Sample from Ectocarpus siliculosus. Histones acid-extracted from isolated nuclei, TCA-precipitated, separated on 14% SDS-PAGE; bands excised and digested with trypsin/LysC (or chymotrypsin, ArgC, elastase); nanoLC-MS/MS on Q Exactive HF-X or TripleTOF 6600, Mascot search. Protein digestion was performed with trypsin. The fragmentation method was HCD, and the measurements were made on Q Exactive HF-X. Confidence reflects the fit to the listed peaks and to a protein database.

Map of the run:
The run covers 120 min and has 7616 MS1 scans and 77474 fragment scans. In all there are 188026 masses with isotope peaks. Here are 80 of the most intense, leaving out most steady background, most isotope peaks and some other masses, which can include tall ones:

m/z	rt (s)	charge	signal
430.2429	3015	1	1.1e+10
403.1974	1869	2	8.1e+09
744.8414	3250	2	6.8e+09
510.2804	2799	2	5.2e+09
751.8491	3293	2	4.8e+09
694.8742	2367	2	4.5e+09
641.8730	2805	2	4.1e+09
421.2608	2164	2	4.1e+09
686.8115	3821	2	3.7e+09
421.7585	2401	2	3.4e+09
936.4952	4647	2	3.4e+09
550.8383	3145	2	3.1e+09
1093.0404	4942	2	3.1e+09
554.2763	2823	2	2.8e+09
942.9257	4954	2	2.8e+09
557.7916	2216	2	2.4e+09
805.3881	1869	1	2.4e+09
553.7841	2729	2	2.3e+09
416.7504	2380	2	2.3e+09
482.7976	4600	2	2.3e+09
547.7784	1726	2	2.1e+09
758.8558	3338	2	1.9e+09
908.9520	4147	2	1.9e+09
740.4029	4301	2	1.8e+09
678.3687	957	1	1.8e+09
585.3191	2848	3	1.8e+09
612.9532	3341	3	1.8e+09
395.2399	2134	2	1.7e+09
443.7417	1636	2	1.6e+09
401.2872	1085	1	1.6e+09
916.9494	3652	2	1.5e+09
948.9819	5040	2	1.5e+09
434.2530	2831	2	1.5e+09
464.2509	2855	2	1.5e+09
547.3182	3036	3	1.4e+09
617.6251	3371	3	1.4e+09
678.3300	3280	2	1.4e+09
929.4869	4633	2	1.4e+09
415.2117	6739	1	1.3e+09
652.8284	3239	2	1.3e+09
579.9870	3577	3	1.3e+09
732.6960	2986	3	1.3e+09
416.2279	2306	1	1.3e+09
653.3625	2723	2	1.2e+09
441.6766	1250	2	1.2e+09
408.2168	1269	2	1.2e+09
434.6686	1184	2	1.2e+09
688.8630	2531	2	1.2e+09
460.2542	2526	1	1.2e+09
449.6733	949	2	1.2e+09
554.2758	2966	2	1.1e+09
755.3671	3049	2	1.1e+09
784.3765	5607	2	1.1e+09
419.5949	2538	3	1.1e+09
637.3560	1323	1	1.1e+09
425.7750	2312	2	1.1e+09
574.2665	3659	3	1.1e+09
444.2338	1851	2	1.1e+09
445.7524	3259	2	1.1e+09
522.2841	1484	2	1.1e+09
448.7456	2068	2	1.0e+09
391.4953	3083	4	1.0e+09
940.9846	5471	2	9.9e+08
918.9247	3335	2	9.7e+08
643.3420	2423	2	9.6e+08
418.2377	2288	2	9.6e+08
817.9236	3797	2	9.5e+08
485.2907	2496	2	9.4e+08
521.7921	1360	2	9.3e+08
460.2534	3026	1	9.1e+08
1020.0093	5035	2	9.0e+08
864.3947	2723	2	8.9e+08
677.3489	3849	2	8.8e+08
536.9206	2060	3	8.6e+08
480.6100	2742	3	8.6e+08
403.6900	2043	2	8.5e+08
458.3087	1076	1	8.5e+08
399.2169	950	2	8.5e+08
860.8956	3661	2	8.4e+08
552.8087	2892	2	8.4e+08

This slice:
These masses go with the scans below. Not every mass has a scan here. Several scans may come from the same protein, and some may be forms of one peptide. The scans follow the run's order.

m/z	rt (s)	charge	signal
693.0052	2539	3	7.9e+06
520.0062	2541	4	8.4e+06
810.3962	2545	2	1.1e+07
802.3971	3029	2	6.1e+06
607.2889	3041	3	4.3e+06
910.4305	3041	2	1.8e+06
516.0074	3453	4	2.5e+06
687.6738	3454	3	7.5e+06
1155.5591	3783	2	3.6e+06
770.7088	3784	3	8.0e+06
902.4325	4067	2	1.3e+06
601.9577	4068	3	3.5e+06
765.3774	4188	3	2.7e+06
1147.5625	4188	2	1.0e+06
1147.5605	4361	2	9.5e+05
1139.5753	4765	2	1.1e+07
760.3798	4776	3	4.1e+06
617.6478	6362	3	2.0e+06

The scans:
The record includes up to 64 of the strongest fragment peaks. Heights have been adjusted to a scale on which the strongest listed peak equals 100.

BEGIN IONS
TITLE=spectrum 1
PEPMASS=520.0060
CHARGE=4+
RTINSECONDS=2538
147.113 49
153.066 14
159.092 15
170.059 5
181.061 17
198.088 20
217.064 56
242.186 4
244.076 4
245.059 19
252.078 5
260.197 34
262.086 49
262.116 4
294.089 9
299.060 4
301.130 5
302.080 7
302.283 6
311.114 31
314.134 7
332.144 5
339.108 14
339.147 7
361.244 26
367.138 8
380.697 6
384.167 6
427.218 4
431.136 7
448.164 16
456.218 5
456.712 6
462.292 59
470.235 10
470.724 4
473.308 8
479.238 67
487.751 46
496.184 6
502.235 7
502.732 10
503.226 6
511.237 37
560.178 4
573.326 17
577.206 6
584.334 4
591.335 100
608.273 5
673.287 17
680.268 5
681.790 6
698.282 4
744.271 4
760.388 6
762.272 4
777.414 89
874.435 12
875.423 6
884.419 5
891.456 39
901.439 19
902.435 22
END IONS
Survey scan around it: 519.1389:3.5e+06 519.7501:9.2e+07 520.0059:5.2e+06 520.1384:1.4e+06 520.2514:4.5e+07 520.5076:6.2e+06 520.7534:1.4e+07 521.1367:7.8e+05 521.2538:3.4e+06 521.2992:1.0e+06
Rank 1: TREGNDLYHEM(ox)IEGGVIK (probable, 90%)
Fragment matches:
147.113 y1
260.197 y2
473.308 y5
673.287 b6
608.273 b10++
681.790 b11++
242.186 y2-H2O
584.334 y6-H2O
487.751 y9-NH3++
Probable second peptide in the scan: M(ox)NWETTLK (2+), giving b2 262.086, y3 361.244, b3 448.164, y4 462.292, b4 577.206, y5 591.335, y6 777.414, y7 891.456

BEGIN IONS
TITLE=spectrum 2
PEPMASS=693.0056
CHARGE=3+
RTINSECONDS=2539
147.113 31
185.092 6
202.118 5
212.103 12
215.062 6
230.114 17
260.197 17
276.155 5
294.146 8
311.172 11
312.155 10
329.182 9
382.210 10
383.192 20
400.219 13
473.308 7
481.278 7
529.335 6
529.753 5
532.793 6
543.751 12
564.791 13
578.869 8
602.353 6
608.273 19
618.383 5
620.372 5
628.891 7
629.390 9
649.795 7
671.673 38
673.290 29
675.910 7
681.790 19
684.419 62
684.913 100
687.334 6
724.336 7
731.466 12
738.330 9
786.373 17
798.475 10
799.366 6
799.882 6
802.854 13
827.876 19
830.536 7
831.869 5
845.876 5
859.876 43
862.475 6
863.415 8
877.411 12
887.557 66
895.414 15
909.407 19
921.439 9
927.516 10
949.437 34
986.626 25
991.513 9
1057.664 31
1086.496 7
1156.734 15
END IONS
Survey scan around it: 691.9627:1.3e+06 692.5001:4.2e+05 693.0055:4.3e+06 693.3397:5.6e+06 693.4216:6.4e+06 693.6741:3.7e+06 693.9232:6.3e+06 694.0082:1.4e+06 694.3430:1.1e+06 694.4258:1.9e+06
The same neutral mass as scan 1, in a different charge state and at about the same time. Shared peaks include that scan's b6, b10++, b11++, y1, y2 and y5.
Rank 1: TREGNDLYHEM(ox)IEGGVIK (secure, 99%)
Fragment matches:
147.113 y1
260.197 y2
473.308 y5
602.353 y6
862.475 y8
991.513 y9
564.791 y10++
673.290 b6
786.373 b7
949.437 b8
1086.496 b9
543.751 b9++
608.273 b10++
681.790 b11++
738.330 b12++
802.854 b13++
859.876 b15++
909.407 b16++
798.475 y8-CH4SO
927.516 y9-CH4SO
532.793 y10-CH4SO++
921.439 a8
671.673 parent-CH4SO+++
687.334 parent-NH3+++

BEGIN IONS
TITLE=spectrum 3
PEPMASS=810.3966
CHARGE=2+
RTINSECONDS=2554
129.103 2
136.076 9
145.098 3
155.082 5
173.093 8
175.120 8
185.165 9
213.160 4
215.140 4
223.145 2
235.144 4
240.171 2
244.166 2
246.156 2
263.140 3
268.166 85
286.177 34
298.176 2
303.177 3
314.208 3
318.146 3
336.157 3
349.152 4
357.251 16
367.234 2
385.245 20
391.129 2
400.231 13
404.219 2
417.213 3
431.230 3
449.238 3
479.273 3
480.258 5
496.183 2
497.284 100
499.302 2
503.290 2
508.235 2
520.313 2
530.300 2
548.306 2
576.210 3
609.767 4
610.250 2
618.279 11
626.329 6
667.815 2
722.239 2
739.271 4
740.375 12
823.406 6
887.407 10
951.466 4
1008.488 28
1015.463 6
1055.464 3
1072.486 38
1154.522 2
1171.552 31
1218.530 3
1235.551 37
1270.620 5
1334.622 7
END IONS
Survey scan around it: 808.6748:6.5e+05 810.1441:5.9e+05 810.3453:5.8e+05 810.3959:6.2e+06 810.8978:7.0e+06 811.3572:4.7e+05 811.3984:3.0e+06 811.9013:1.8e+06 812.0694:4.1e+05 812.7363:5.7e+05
Rank 1: ATLVYGQM(ox)NEPPGAR (secure, 99%)
Fragment matches:
175.120 y1
246.156 y2
303.177 y3
400.231 y4
497.284 y5
626.329 y6
740.375 y7
887.407 y8
1015.463 y9
508.235 y9++
1072.486 y10
1235.551 y11
618.279 y11++
1334.622 y12
667.815 y12++
173.093 b2
286.177 b3
385.245 b4
548.306 b5
480.258 y5-NH3
823.406 y8-CH4SO
951.466 y9-CH4SO
1008.488 y10-CH4SO
1055.464 y10-NH3
1171.552 y11-CH4SO
1218.530 y11-NH3
609.767 y11-NH3++
1270.620 y12-CH4SO
155.082 b2-H2O
268.166 b3-H2O
367.234 b4-H2O
530.300 b5-H2O
145.098 a2
357.251 a4
520.313 a5
185.165 internal LV-CO
213.160 internal LV
215.140 internal TL
235.144 internal VY-CO
263.140 internal VY
314.208 internal TLV
349.152 internal YGQ
391.129 internal M(ox)NE
496.183 internal YGQM(ox)
136.076 imm Y

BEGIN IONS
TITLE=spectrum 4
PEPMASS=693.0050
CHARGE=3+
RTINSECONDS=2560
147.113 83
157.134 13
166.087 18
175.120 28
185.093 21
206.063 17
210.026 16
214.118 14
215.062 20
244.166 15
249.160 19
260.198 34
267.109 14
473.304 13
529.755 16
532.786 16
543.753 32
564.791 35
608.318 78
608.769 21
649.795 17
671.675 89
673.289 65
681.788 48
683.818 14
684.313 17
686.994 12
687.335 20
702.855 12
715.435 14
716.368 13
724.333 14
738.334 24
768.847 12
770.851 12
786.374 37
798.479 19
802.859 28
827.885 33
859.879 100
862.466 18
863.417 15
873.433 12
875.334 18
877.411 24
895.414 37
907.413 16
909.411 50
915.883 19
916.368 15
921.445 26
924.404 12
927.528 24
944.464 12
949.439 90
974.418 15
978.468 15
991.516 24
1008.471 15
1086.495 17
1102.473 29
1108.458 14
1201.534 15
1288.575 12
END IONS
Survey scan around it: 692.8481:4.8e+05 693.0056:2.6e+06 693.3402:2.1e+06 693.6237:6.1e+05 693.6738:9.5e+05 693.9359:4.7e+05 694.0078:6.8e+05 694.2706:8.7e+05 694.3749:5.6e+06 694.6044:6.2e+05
The same neutral mass as scan 1, at another charge and at about the same time. Shared peaks include scan 1's b6, b11++, y1, y2 and y5.
Rank 1: TREGNDLYHEM(ox)IEGGVIK (secure, 99%)
Fragment matches:
147.113 y1
260.198 y2
473.304 y5
715.435 y7
862.466 y8
991.516 y9
564.791 y10++
702.855 y12++
673.289 b6
786.374 b7
949.439 b8
1086.495 b9
543.753 b9++
681.788 b11++
738.334 b12++
802.859 b13++
859.879 b15++
909.411 b16++
921.445 a8
671.675 parent-CH4SO+++
686.994 parent-H2O+++
687.335 parent-NH3+++
214.118 internal GGV
267.109 internal HE

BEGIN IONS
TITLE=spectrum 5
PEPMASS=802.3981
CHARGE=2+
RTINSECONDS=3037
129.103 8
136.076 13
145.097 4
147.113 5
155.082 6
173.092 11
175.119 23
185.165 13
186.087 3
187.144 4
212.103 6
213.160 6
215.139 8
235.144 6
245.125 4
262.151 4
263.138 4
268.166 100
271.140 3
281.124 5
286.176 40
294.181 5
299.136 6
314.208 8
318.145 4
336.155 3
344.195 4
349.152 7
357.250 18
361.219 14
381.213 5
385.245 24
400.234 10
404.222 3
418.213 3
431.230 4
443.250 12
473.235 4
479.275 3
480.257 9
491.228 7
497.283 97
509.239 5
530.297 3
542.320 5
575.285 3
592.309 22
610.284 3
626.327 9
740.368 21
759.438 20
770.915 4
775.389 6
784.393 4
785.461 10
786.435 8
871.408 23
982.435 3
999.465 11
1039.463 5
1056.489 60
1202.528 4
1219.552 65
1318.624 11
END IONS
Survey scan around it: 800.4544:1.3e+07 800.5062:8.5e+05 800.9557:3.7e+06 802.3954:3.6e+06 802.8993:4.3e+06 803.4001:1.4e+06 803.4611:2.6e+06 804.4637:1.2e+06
Compared with scan 3, the neutral mass is about 16.00 Da lighter. Recurring here: scan 3's b2, b3, b4, y1, y4, y5, y6 and y7. Moved by the same mass, divided by the ion's charge: scan 3's y8 to 871.408, y9 to 999.465, y10 to 1056.489, y11 to 1219.552, y11++ to 610.284.
Rank 1: ATLVYGQMNEPPGAR (secure, 99%)
Fragment matches:
175.119 y1
400.234 y4
497.283 y5
626.327 y6
740.368 y7
871.408 y8
999.465 y9
1056.489 y10
1219.552 y11
610.284 y11++
1318.624 y12
173.092 b2
286.176 b3
385.245 b4
480.257 y5-NH3
982.435 y9-NH3
491.228 y9-H2O++
1039.463 y10-NH3
1202.528 y11-NH3
155.082 b2-H2O
268.166 b3-H2O
530.297 b5-H2O
145.097 a2
357.250 a4
185.165 internal LV-CO
186.087 internal GQ
187.144 internal TL-CO
213.160 internal LV
215.139 internal TL
235.144 internal VY-CO
263.138 internal VY
314.208 internal TLV
349.152 internal YGQ
136.076 imm Y

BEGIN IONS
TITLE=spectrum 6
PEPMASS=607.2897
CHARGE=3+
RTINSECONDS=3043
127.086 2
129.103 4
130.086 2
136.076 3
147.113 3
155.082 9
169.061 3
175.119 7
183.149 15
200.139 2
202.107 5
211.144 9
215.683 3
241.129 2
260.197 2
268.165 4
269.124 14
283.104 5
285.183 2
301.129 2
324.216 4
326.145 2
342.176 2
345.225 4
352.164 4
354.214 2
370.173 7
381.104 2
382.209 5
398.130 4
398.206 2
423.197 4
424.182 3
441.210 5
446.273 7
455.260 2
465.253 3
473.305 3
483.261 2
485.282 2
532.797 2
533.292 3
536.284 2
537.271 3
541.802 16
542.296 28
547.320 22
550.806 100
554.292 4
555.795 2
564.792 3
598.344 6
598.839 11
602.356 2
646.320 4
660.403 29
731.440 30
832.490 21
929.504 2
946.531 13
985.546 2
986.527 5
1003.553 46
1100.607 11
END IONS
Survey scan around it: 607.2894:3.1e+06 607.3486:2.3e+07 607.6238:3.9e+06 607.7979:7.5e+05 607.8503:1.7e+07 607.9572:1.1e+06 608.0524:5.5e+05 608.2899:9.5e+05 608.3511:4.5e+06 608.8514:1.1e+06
Compared with scan 4, the neutral mass is about 257.15 Da lighter. The peaks in common include that scan's y1, y2, y5 and y10++.
Rank 1: EGNDLYHEM(ox)IEGGVIK (probable, 90%)
Fragment matches:
147.113 y1
260.197 y2
473.305 y5
602.356 y6
564.792 y10++
646.320 y11++
129.103 y1-H2O
130.086 y1-NH3
555.795 y10-H2O++
169.061 b2-H2O
283.104 b3-H2O
398.130 b4-H2O
136.076 imm Y
Probable second peptide in the scan: LPGNTALTTGLR (2+), giving y1 175.119, b2 211.144, b3 268.165, y3 345.225, b4 382.209, y4 446.273, y5 547.320, b6 554.292, y6 660.403, y7 731.440, y8 832.490, y9 946.531, y10 1003.553, y11 1100.607

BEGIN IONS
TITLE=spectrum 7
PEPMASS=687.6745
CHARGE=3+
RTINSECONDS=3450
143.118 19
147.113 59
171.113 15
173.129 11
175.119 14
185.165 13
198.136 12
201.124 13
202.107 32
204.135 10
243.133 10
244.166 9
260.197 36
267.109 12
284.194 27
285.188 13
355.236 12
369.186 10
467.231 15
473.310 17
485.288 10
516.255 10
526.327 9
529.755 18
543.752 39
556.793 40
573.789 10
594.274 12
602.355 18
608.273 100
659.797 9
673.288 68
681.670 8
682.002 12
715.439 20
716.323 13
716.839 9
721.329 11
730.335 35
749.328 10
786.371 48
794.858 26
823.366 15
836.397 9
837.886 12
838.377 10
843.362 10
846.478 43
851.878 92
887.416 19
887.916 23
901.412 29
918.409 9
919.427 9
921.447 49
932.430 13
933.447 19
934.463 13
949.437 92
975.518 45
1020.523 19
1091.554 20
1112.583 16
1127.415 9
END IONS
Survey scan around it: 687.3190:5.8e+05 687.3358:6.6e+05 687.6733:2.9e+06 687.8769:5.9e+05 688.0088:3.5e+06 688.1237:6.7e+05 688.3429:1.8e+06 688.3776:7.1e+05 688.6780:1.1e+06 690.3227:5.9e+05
Against scan 4, the neutral mass is about 15.99 Da lighter. Recurring here: scan 4's b6, b7, b8, b9++, y1, y2, y5 and y7. Moved by the same mass, divided by the ion's charge: scan 4's b12++ to 730.335, b13++ to 794.858, b15++ to 851.878, b16++ to 901.412, y8 to 846.478.
Rank 1: TREGNDLYHEMIEGGVIK (secure, 99%)
Fragment matches:
147.113 y1
260.197 y2
473.310 y5
602.355 y6
715.439 y7
846.478 y8
975.518 y9
1112.583 y10
556.793 y10++
673.288 b6
786.371 b7
949.437 b8
543.752 b9++
608.273 b10++
730.335 b12++
794.858 b13++
823.366 b14++
851.878 b15++
901.412 b16++
369.186 b3-H2O
721.329 b12-H2O++
843.362 b15-NH3++
681.670 parent-H2O+++
682.002 parent-NH3+++
243.133 internal IE
267.109 internal HE
Probable second peptide in the scan: GILAVDESTATIGK (2+), giving b2 171.113, y2 204.135, b4 355.236, y9 921.447, y10 1020.523, y11 1091.554

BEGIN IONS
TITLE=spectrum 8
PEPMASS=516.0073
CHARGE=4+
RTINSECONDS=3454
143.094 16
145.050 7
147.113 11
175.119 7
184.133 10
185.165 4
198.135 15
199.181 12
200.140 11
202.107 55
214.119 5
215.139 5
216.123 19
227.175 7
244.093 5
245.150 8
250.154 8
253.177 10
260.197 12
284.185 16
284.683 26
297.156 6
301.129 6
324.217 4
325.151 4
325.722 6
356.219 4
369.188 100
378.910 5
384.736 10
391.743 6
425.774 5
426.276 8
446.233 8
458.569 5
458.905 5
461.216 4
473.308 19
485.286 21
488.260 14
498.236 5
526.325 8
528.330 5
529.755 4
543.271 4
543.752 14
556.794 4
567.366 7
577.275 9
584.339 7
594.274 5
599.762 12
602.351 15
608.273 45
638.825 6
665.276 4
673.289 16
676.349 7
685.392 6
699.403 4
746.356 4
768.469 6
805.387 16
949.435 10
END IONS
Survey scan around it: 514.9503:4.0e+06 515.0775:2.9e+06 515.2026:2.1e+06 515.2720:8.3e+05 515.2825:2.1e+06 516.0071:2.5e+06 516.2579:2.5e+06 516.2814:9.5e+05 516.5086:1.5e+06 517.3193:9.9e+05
Same neutral mass as scan 7, in a different charge state and at about the same time. Recurring here: that scan's b8, b9++, b10++, y1, y2, y5, y6 and y10++.
Rank 1: TREGNDLYHEMIEGGVIK (probable, 90%)
Fragment matches:
147.113 y1
260.197 y2
473.308 y5
602.351 y6
488.260 y9++
556.794 y10++
673.289 b6
949.435 b8
543.752 b9++
608.273 b10++
584.339 y6-H2O
369.188 b3-H2O
599.762 b10-NH3++
665.276 b11-NH3++
214.119 internal GGV
244.093 internal EGG

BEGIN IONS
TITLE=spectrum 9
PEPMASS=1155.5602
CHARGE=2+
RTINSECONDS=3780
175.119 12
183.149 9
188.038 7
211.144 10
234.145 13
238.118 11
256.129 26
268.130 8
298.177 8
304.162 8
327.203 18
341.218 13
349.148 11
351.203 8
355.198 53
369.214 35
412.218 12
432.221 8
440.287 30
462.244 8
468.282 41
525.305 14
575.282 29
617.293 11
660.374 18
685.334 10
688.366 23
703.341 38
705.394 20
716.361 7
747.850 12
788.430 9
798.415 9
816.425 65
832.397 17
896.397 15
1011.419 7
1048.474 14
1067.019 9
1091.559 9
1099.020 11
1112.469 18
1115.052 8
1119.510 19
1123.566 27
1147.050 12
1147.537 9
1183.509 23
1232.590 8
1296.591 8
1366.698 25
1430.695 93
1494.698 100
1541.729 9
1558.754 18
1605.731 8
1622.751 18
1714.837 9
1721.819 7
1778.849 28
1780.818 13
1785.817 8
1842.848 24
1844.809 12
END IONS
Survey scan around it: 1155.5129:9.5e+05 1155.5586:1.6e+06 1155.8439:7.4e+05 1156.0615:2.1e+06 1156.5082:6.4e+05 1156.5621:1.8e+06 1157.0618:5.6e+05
Rank 1: IPSAVGYQPTLATDM(ox)GM(ox)LQER (secure, 99%)
Fragment matches:
175.119 y1
304.162 y2
432.221 y3
896.397 y7
1011.419 y8
1112.469 y9
1183.509 y10
1296.591 y11
1494.698 y13
747.850 y13++
1622.751 y14
1785.817 y15
1842.848 y16
1099.020 y20++
211.144 b2
298.177 b3
369.214 b4
468.282 b5
525.305 b6
688.366 b7
816.425 b8
832.397 y7-CH4SO
1048.474 y9-CH4SO
1119.510 y10-CH4SO
1232.590 y11-CH4SO
1430.695 y13-CH4SO
1558.754 y14-CH4SO
1605.731 y14-NH3
1721.819 y15-CH4SO
1778.849 y16-CH4SO
1067.019 y20-CH4SO++
351.203 b4-H2O
798.415 b8-H2O
183.149 a2
341.218 a4
440.287 a5
660.374 a7
788.430 a8
1123.566 parent-CH4SO++
1147.050 parent-NH3++
238.118 internal PSA-H2O
256.129 internal PSA
355.198 internal PSAV
412.218 internal PSAVG
575.282 internal PSAVGY

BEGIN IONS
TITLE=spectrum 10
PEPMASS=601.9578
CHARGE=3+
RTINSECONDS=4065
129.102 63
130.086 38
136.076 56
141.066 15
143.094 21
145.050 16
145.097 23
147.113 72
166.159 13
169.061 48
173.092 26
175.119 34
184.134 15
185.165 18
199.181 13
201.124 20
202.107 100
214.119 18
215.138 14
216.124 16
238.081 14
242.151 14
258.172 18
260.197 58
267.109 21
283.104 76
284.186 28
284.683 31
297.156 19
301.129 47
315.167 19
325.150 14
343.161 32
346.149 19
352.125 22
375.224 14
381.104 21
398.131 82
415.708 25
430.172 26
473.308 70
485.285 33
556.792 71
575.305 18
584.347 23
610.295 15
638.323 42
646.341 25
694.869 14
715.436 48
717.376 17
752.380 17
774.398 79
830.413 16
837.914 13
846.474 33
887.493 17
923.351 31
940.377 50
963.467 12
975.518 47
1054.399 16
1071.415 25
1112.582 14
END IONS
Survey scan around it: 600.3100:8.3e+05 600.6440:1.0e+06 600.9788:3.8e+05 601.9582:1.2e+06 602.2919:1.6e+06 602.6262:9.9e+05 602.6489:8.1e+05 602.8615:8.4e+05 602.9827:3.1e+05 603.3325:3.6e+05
Compared with scan 6, this peptide measures about 16.00 Da lighter. Shared peaks include that scan's y1, y2 and y5. Moved by the same mass, divided by the ion's charge: that scan's y10++ to 556.792, y11++ to 638.323.
Rank 1: EGNDLYHEMIEGGVIK (secure, 99%)
Fragment matches:
147.113 y1
260.197 y2
473.308 y5
715.436 y7
846.474 y8
975.518 y9
1112.582 y10
556.792 y10++
638.323 y11++
694.869 y12++
752.380 y13++
837.914 y15++
129.102 y1-H2O
130.086 y1-NH3
169.061 b2-H2O
283.104 b3-H2O
398.131 b4-H2O
940.377 b8-H2O
1071.415 b9-H2O
214.119 internal GGV
267.109 internal HE
301.129 internal YH
343.161 internal NDL
430.172 internal YHE
136.076 imm Y
Probable second peptide in the scan: TAAAM(ox)ATLTALGAAAEVEK (3+), giving b2 173.092, b4 315.167, y3 375.224, y5 575.305, y6 646.341, y7 717.376, y8 774.398

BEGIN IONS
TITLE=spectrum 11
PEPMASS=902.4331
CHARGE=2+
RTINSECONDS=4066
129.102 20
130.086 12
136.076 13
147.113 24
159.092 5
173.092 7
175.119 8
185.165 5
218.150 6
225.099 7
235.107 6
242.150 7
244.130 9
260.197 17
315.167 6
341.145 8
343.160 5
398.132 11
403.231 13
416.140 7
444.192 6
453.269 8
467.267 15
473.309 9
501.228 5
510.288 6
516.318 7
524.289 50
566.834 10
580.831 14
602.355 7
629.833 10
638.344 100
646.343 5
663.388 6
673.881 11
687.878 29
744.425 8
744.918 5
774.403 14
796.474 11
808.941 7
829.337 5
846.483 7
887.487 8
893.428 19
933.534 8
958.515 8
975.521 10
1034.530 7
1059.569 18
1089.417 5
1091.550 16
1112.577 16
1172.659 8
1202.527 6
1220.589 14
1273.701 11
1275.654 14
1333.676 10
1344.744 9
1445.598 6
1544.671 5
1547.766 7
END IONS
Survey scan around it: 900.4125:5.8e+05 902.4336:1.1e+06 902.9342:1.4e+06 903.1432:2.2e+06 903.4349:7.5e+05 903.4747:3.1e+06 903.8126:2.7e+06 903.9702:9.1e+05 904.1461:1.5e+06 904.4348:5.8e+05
Same neutral mass as scan 10, in a different charge state and at about the same time. The peaks in common include scan 10's y1, y2, y5, y8, y9 and y10.
Rank 1: EGNDLYHEMIEGGVIK (secure, 99%)
Fragment matches:
147.113 y1
260.197 y2
473.309 y5
602.355 y6
846.483 y8
975.521 y9
1112.577 y10
1275.654 y11
416.140 b4
829.337 b7
1089.417 b9
1202.527 b10
1445.598 b13
1544.671 b14
129.102 y1-H2O
130.086 y1-NH3
398.132 b4-H2O
893.428 parent-H2O++
343.160 internal NDL
136.076 imm Y

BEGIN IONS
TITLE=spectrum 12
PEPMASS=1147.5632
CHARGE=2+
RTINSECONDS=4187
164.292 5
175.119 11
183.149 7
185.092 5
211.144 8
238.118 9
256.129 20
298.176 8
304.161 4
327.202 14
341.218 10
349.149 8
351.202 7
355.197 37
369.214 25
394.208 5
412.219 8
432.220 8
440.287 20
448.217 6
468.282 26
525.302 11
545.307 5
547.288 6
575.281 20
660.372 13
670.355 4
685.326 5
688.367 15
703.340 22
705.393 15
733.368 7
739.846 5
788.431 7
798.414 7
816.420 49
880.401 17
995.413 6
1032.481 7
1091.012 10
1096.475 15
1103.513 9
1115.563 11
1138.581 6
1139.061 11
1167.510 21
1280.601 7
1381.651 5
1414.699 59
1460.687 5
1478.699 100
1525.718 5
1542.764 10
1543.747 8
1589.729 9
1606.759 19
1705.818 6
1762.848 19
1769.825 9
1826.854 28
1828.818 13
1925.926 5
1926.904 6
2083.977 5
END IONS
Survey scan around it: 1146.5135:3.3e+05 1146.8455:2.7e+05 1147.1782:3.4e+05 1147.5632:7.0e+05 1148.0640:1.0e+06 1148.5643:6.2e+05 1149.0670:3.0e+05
Against scan 9, the neutral mass is about 15.99 Da lighter. The peaks in common include scan 9's b4, b5, b6, b7, b8, y1, y2 and y3. Moved by the same mass: that scan's y7 to 880.401, y9 to 1096.475, y10 to 1167.510, y11 to 1280.601, y13 to 1478.699.
Rank 1: IPSAVGYQPTLATDM(ox)GMLQER (probable, 95%) / IPSAVGYQPTLATDMGM(ox)LQER (outside chance, 5%)
Positional isomers that this scan does not fully resolve.
Fragment matches (first sequence):
175.119 y1
304.161 y2
432.220 y3
545.307 y4
733.368 y6
880.401 y7
1096.475 y9
1167.510 y10
1280.601 y11
1381.651 y12
1478.699 y13
739.846 y13++
1606.759 y14
1769.825 y15
1826.854 y16
1925.926 y17
2083.977 y19
1091.012 y20++
211.144 b2
298.176 b3
369.214 b4
468.282 b5
525.302 b6
688.367 b7
816.420 b8
1032.481 y9-CH4SO
1103.513 y10-CH4SO
1414.699 y13-CH4SO
1460.687 y13-H2O
1542.764 y14-CH4SO
1589.729 y14-NH3
1705.818 y15-CH4SO
1762.848 y16-CH4SO
351.202 b4-H2O
670.355 b7-H2O
798.414 b8-H2O
1543.747 b15-H2O
183.149 a2
341.218 a4
440.287 a5
660.372 a7
788.431 a8
1115.563 parent-CH4SO++
1139.061 parent-NH3++
185.092 internal PS
238.118 internal PSA-H2O
256.129 internal PSA
349.149 internal GYQ
355.197 internal PSAV
412.219 internal PSAVG
448.217 internal VGYQ
575.281 internal PSAVGY

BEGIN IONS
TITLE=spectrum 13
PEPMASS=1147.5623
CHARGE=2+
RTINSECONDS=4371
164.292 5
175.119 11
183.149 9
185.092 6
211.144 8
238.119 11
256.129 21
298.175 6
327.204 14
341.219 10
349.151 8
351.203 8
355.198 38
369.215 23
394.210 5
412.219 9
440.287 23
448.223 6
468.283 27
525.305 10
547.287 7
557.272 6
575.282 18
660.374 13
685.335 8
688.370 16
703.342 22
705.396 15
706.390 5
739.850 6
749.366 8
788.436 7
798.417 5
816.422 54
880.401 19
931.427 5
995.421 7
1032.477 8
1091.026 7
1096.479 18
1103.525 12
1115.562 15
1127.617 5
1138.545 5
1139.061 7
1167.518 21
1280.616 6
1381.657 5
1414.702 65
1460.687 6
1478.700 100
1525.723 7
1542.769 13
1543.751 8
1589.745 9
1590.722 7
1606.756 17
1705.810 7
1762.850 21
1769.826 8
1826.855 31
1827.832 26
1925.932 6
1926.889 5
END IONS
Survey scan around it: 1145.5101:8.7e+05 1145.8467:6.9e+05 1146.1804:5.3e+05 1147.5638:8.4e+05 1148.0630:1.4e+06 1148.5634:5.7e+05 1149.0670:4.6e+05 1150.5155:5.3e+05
Same precursor as scan 12, but 3 min later. A modification may sit on another residue here, which would move the fragments between the two sites. The peaks in common include scan 12's y12, y13, y13++, y14, y15, y16, y17 and y20++.
Rank 1: IPSAVGYQPTLATDMGM(ox)LQER (probable, 95%)
Fragment matches:
175.119 y1
749.366 y6
880.401 y7
995.421 y8
1096.479 y9
1167.518 y10
1280.616 y11
1381.657 y12
1478.700 y13
739.850 y13++
1606.756 y14
1769.826 y15
1826.855 y16
1925.932 y17
1091.026 y20++
211.144 b2
298.175 b3
369.215 b4
468.283 b5
525.305 b6
688.370 b7
816.422 b8
1127.617 b11
1414.702 b14
1032.477 y9-CH4SO
1103.525 y10-CH4SO
1460.687 y13-H2O
1542.769 y14-CH4SO
1589.745 y14-NH3
1762.850 y16-CH4SO
351.203 b4-H2O
798.417 b8-H2O
183.149 a2
341.219 a4
440.287 a5
660.374 a7
788.436 a8
1115.562 parent-CH4SO++
1138.545 parent-H2O++
1139.061 parent-NH3++
185.092 internal PS
238.119 internal PSA-H2O
256.129 internal PSA
349.151 internal GYQ
355.198 internal PSAV
412.219 internal PSAVG
448.223 internal VGYQ
575.282 internal PSAVGY

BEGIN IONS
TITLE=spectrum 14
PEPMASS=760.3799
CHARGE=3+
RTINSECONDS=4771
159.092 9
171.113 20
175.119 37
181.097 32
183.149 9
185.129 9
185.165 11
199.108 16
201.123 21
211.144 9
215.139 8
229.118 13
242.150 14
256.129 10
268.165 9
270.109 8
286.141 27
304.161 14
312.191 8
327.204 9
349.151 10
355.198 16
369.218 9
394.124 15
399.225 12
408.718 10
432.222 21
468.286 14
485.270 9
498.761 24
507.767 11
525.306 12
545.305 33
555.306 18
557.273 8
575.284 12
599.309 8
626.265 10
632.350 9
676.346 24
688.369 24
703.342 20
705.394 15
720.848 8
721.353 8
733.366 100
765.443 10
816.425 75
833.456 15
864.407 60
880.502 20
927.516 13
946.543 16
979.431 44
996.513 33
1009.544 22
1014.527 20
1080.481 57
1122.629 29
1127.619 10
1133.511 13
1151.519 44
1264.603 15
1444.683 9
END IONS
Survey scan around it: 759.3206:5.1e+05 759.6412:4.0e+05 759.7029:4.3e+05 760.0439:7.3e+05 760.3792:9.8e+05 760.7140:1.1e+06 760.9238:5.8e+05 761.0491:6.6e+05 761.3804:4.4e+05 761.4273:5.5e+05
Rank 1: IPSAVGYQPTLATDMGMLQER isolated at M+1 (secure, 99%)
Fragment matches:
175.119 y1
304.161 y2
432.222 y3
545.305 y4
676.346 y5
733.366 y6
864.407 y7
979.431 y8
1080.481 y9
1151.519 y10
1264.603 y11
211.144 b2
369.218 b4
468.286 b5
525.306 b6
688.369 b7
816.425 b8
1014.527 b10
1127.619 b11
1133.511 y10-H2O
1444.683 y13-H2O
996.513 b10-H2O
183.149 a2
171.113 internal AV
181.097 internal PT-H2O
185.129 internal LA
199.108 internal PT
215.139 internal TL
242.150 internal LQ
256.129 internal PSA
312.191 internal PTL
349.151 internal GYQ
355.198 internal PSAV
575.284 internal PSAVGY

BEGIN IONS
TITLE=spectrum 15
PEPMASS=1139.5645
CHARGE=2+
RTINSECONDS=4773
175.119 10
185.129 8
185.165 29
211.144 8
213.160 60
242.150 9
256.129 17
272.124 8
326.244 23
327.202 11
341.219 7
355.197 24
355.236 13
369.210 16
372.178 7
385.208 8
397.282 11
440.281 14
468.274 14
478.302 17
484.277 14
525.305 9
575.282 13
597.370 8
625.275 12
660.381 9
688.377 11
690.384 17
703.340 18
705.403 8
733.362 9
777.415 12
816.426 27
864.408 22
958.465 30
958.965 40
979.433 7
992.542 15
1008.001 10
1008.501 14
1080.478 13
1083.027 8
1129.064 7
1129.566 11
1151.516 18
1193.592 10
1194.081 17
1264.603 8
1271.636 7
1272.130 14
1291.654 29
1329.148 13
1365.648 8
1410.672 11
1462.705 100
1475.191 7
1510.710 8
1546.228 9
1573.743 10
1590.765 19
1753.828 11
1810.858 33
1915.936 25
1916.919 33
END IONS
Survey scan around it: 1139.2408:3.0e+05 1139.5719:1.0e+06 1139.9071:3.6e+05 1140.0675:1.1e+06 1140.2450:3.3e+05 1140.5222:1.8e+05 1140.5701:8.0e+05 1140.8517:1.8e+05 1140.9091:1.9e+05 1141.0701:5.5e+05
Relative to scan 13, the neutral mass is about 16.00 Da lighter. The peaks in common include scan 13's b2, b4, b6, b7, b8 and y1. Moved by the same mass: scan 13's y6 to 733.362, y7 to 864.408, y8 to 979.433, y9 to 1080.478, y10 to 1151.516.
Rank 1: IPSAVGYQPTLATDMGMLQER (secure, 99%)
Fragment matches:
175.119 y1
733.362 y6
864.408 y7
979.433 y8
1080.478 y9
1151.516 y10
1264.603 y11
1365.648 y12
1462.705 y13
1590.765 y14
1753.828 y15
1810.858 y16
1083.027 y20++
211.144 b2
369.210 b4
525.305 b6
688.377 b7
816.426 b8
1573.743 y14-NH3
341.219 a4
256.129 internal PSA
355.197 internal PSAV
484.277 internal PTLAT
575.282 internal PSAVGY
Probable second peptide in the scan: VLIAAEYNGVELEVPEFNHPSDSKSPDFLAK (3+), giving b2 213.160, b3 326.244, b4 397.282, y4 478.302, y6 690.384, y7 777.415, y9 992.542, y12 1291.654

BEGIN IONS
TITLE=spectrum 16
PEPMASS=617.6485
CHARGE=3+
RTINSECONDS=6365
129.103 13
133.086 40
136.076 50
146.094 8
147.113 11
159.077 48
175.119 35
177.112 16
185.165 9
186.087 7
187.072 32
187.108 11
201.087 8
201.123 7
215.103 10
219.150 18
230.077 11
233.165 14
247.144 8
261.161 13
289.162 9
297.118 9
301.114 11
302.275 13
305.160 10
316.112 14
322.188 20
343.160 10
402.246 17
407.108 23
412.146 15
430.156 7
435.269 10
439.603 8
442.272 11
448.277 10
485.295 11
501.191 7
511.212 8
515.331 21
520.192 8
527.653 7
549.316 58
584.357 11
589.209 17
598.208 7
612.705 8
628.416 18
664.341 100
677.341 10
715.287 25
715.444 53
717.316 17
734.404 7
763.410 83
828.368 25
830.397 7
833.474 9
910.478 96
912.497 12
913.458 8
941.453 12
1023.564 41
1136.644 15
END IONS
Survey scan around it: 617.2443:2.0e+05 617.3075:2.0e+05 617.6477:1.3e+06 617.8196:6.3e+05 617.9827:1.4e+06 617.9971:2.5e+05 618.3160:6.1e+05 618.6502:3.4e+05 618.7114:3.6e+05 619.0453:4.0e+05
Rank 1: DAEGQDVLLFVDNIFR (secure, 99%)
Fragment matches:
175.119 y1
322.188 y2
435.269 y3
549.316 y4
664.341 y5
763.410 y6
910.478 y7
1023.564 y8
1136.644 y9
187.072 b2
316.112 b3
501.191 b5
715.287 b7
828.368 b8
941.453 b9
305.160 y2-NH3
598.208 b6-H2O
159.077 a2
913.458 a9
186.087 internal GQ
187.108 internal DV-CO
201.087 internal AE
215.103 internal DV
219.150 internal FV-CO
230.077 internal DN
233.165 internal LF-CO
247.144 internal FV
261.161 internal LF
301.114 internal GQD
343.160 internal QDV
430.156 internal EGQD

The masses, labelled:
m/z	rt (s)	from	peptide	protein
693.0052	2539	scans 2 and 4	TREGNDLYHEM(ox)IEGGVIK	ATP synthase subunit beta (D7FXG1)
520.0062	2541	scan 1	TREGNDLYHEM(ox)IEGGVIK	ATP synthase subunit beta (D7FXG1)
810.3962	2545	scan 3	ATLVYGQM(ox)NEPPGAR	ATP synthase subunit beta (D7FXG1)
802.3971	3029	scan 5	ATLVYGQMNEPPGAR	ATP synthase subunit beta (D7FXG1)
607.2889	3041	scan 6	EGNDLYHEM(ox)IEGGVIK	ATP synthase subunit beta (D7FXG1)
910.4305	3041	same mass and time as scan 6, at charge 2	EGNDLYHEM(ox)IEGGVIK	ATP synthase subunit beta (D7FXG1)
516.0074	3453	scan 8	TREGNDLYHEMIEGGVIK	ATP synthase subunit beta (D7FXG1)
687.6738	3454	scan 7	TREGNDLYHEMIEGGVIK	ATP synthase subunit beta (D7FXG1)
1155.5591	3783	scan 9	IPSAVGYQPTLATDM(ox)GM(ox)LQER	ATP synthase subunit beta (D7FXG1)
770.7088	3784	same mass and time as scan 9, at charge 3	IPSAVGYQPTLATDM(ox)GM(ox)LQER	ATP synthase subunit beta (D7FXG1)
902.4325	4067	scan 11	EGNDLYHEMIEGGVIK	ATP synthase subunit beta (D7FXG1)
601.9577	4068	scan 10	EGNDLYHEMIEGGVIK	ATP synthase subunit beta (D7FXG1)
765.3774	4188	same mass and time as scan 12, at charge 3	IPSAVGYQPTLATDM(ox)GMLQER (site uncertain)	ATP synthase subunit beta (D7FXG1)
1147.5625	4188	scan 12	IPSAVGYQPTLATDM(ox)GMLQER (site uncertain)	ATP synthase subunit beta (D7FXG1)
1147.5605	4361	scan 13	IPSAVGYQPTLATDMGM(ox)LQER	ATP synthase subunit beta (D7FXG1)
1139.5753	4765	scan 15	IPSAVGYQPTLATDMGMLQER	ATP synthase subunit beta (D7FXG1)
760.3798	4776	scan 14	IPSAVGYQPTLATDMGMLQER isolated at M+1	ATP synthase subunit beta (D7FXG1)
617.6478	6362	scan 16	DAEGQDVLLFVDNIFR	ATP synthase subunit beta (D7FXG1)

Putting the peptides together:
- Scans 1, 2, 3, 4, 5, 6, 7, 8, 9, 10, 11, 12, 13, 14, 15 and 16: 5 peptides of ATP synthase subunit beta (Esi_0327_0021, D7FXG1). These scans cover residues 217-234, 245-259, 275-290 and 305-325 of its 508 residues.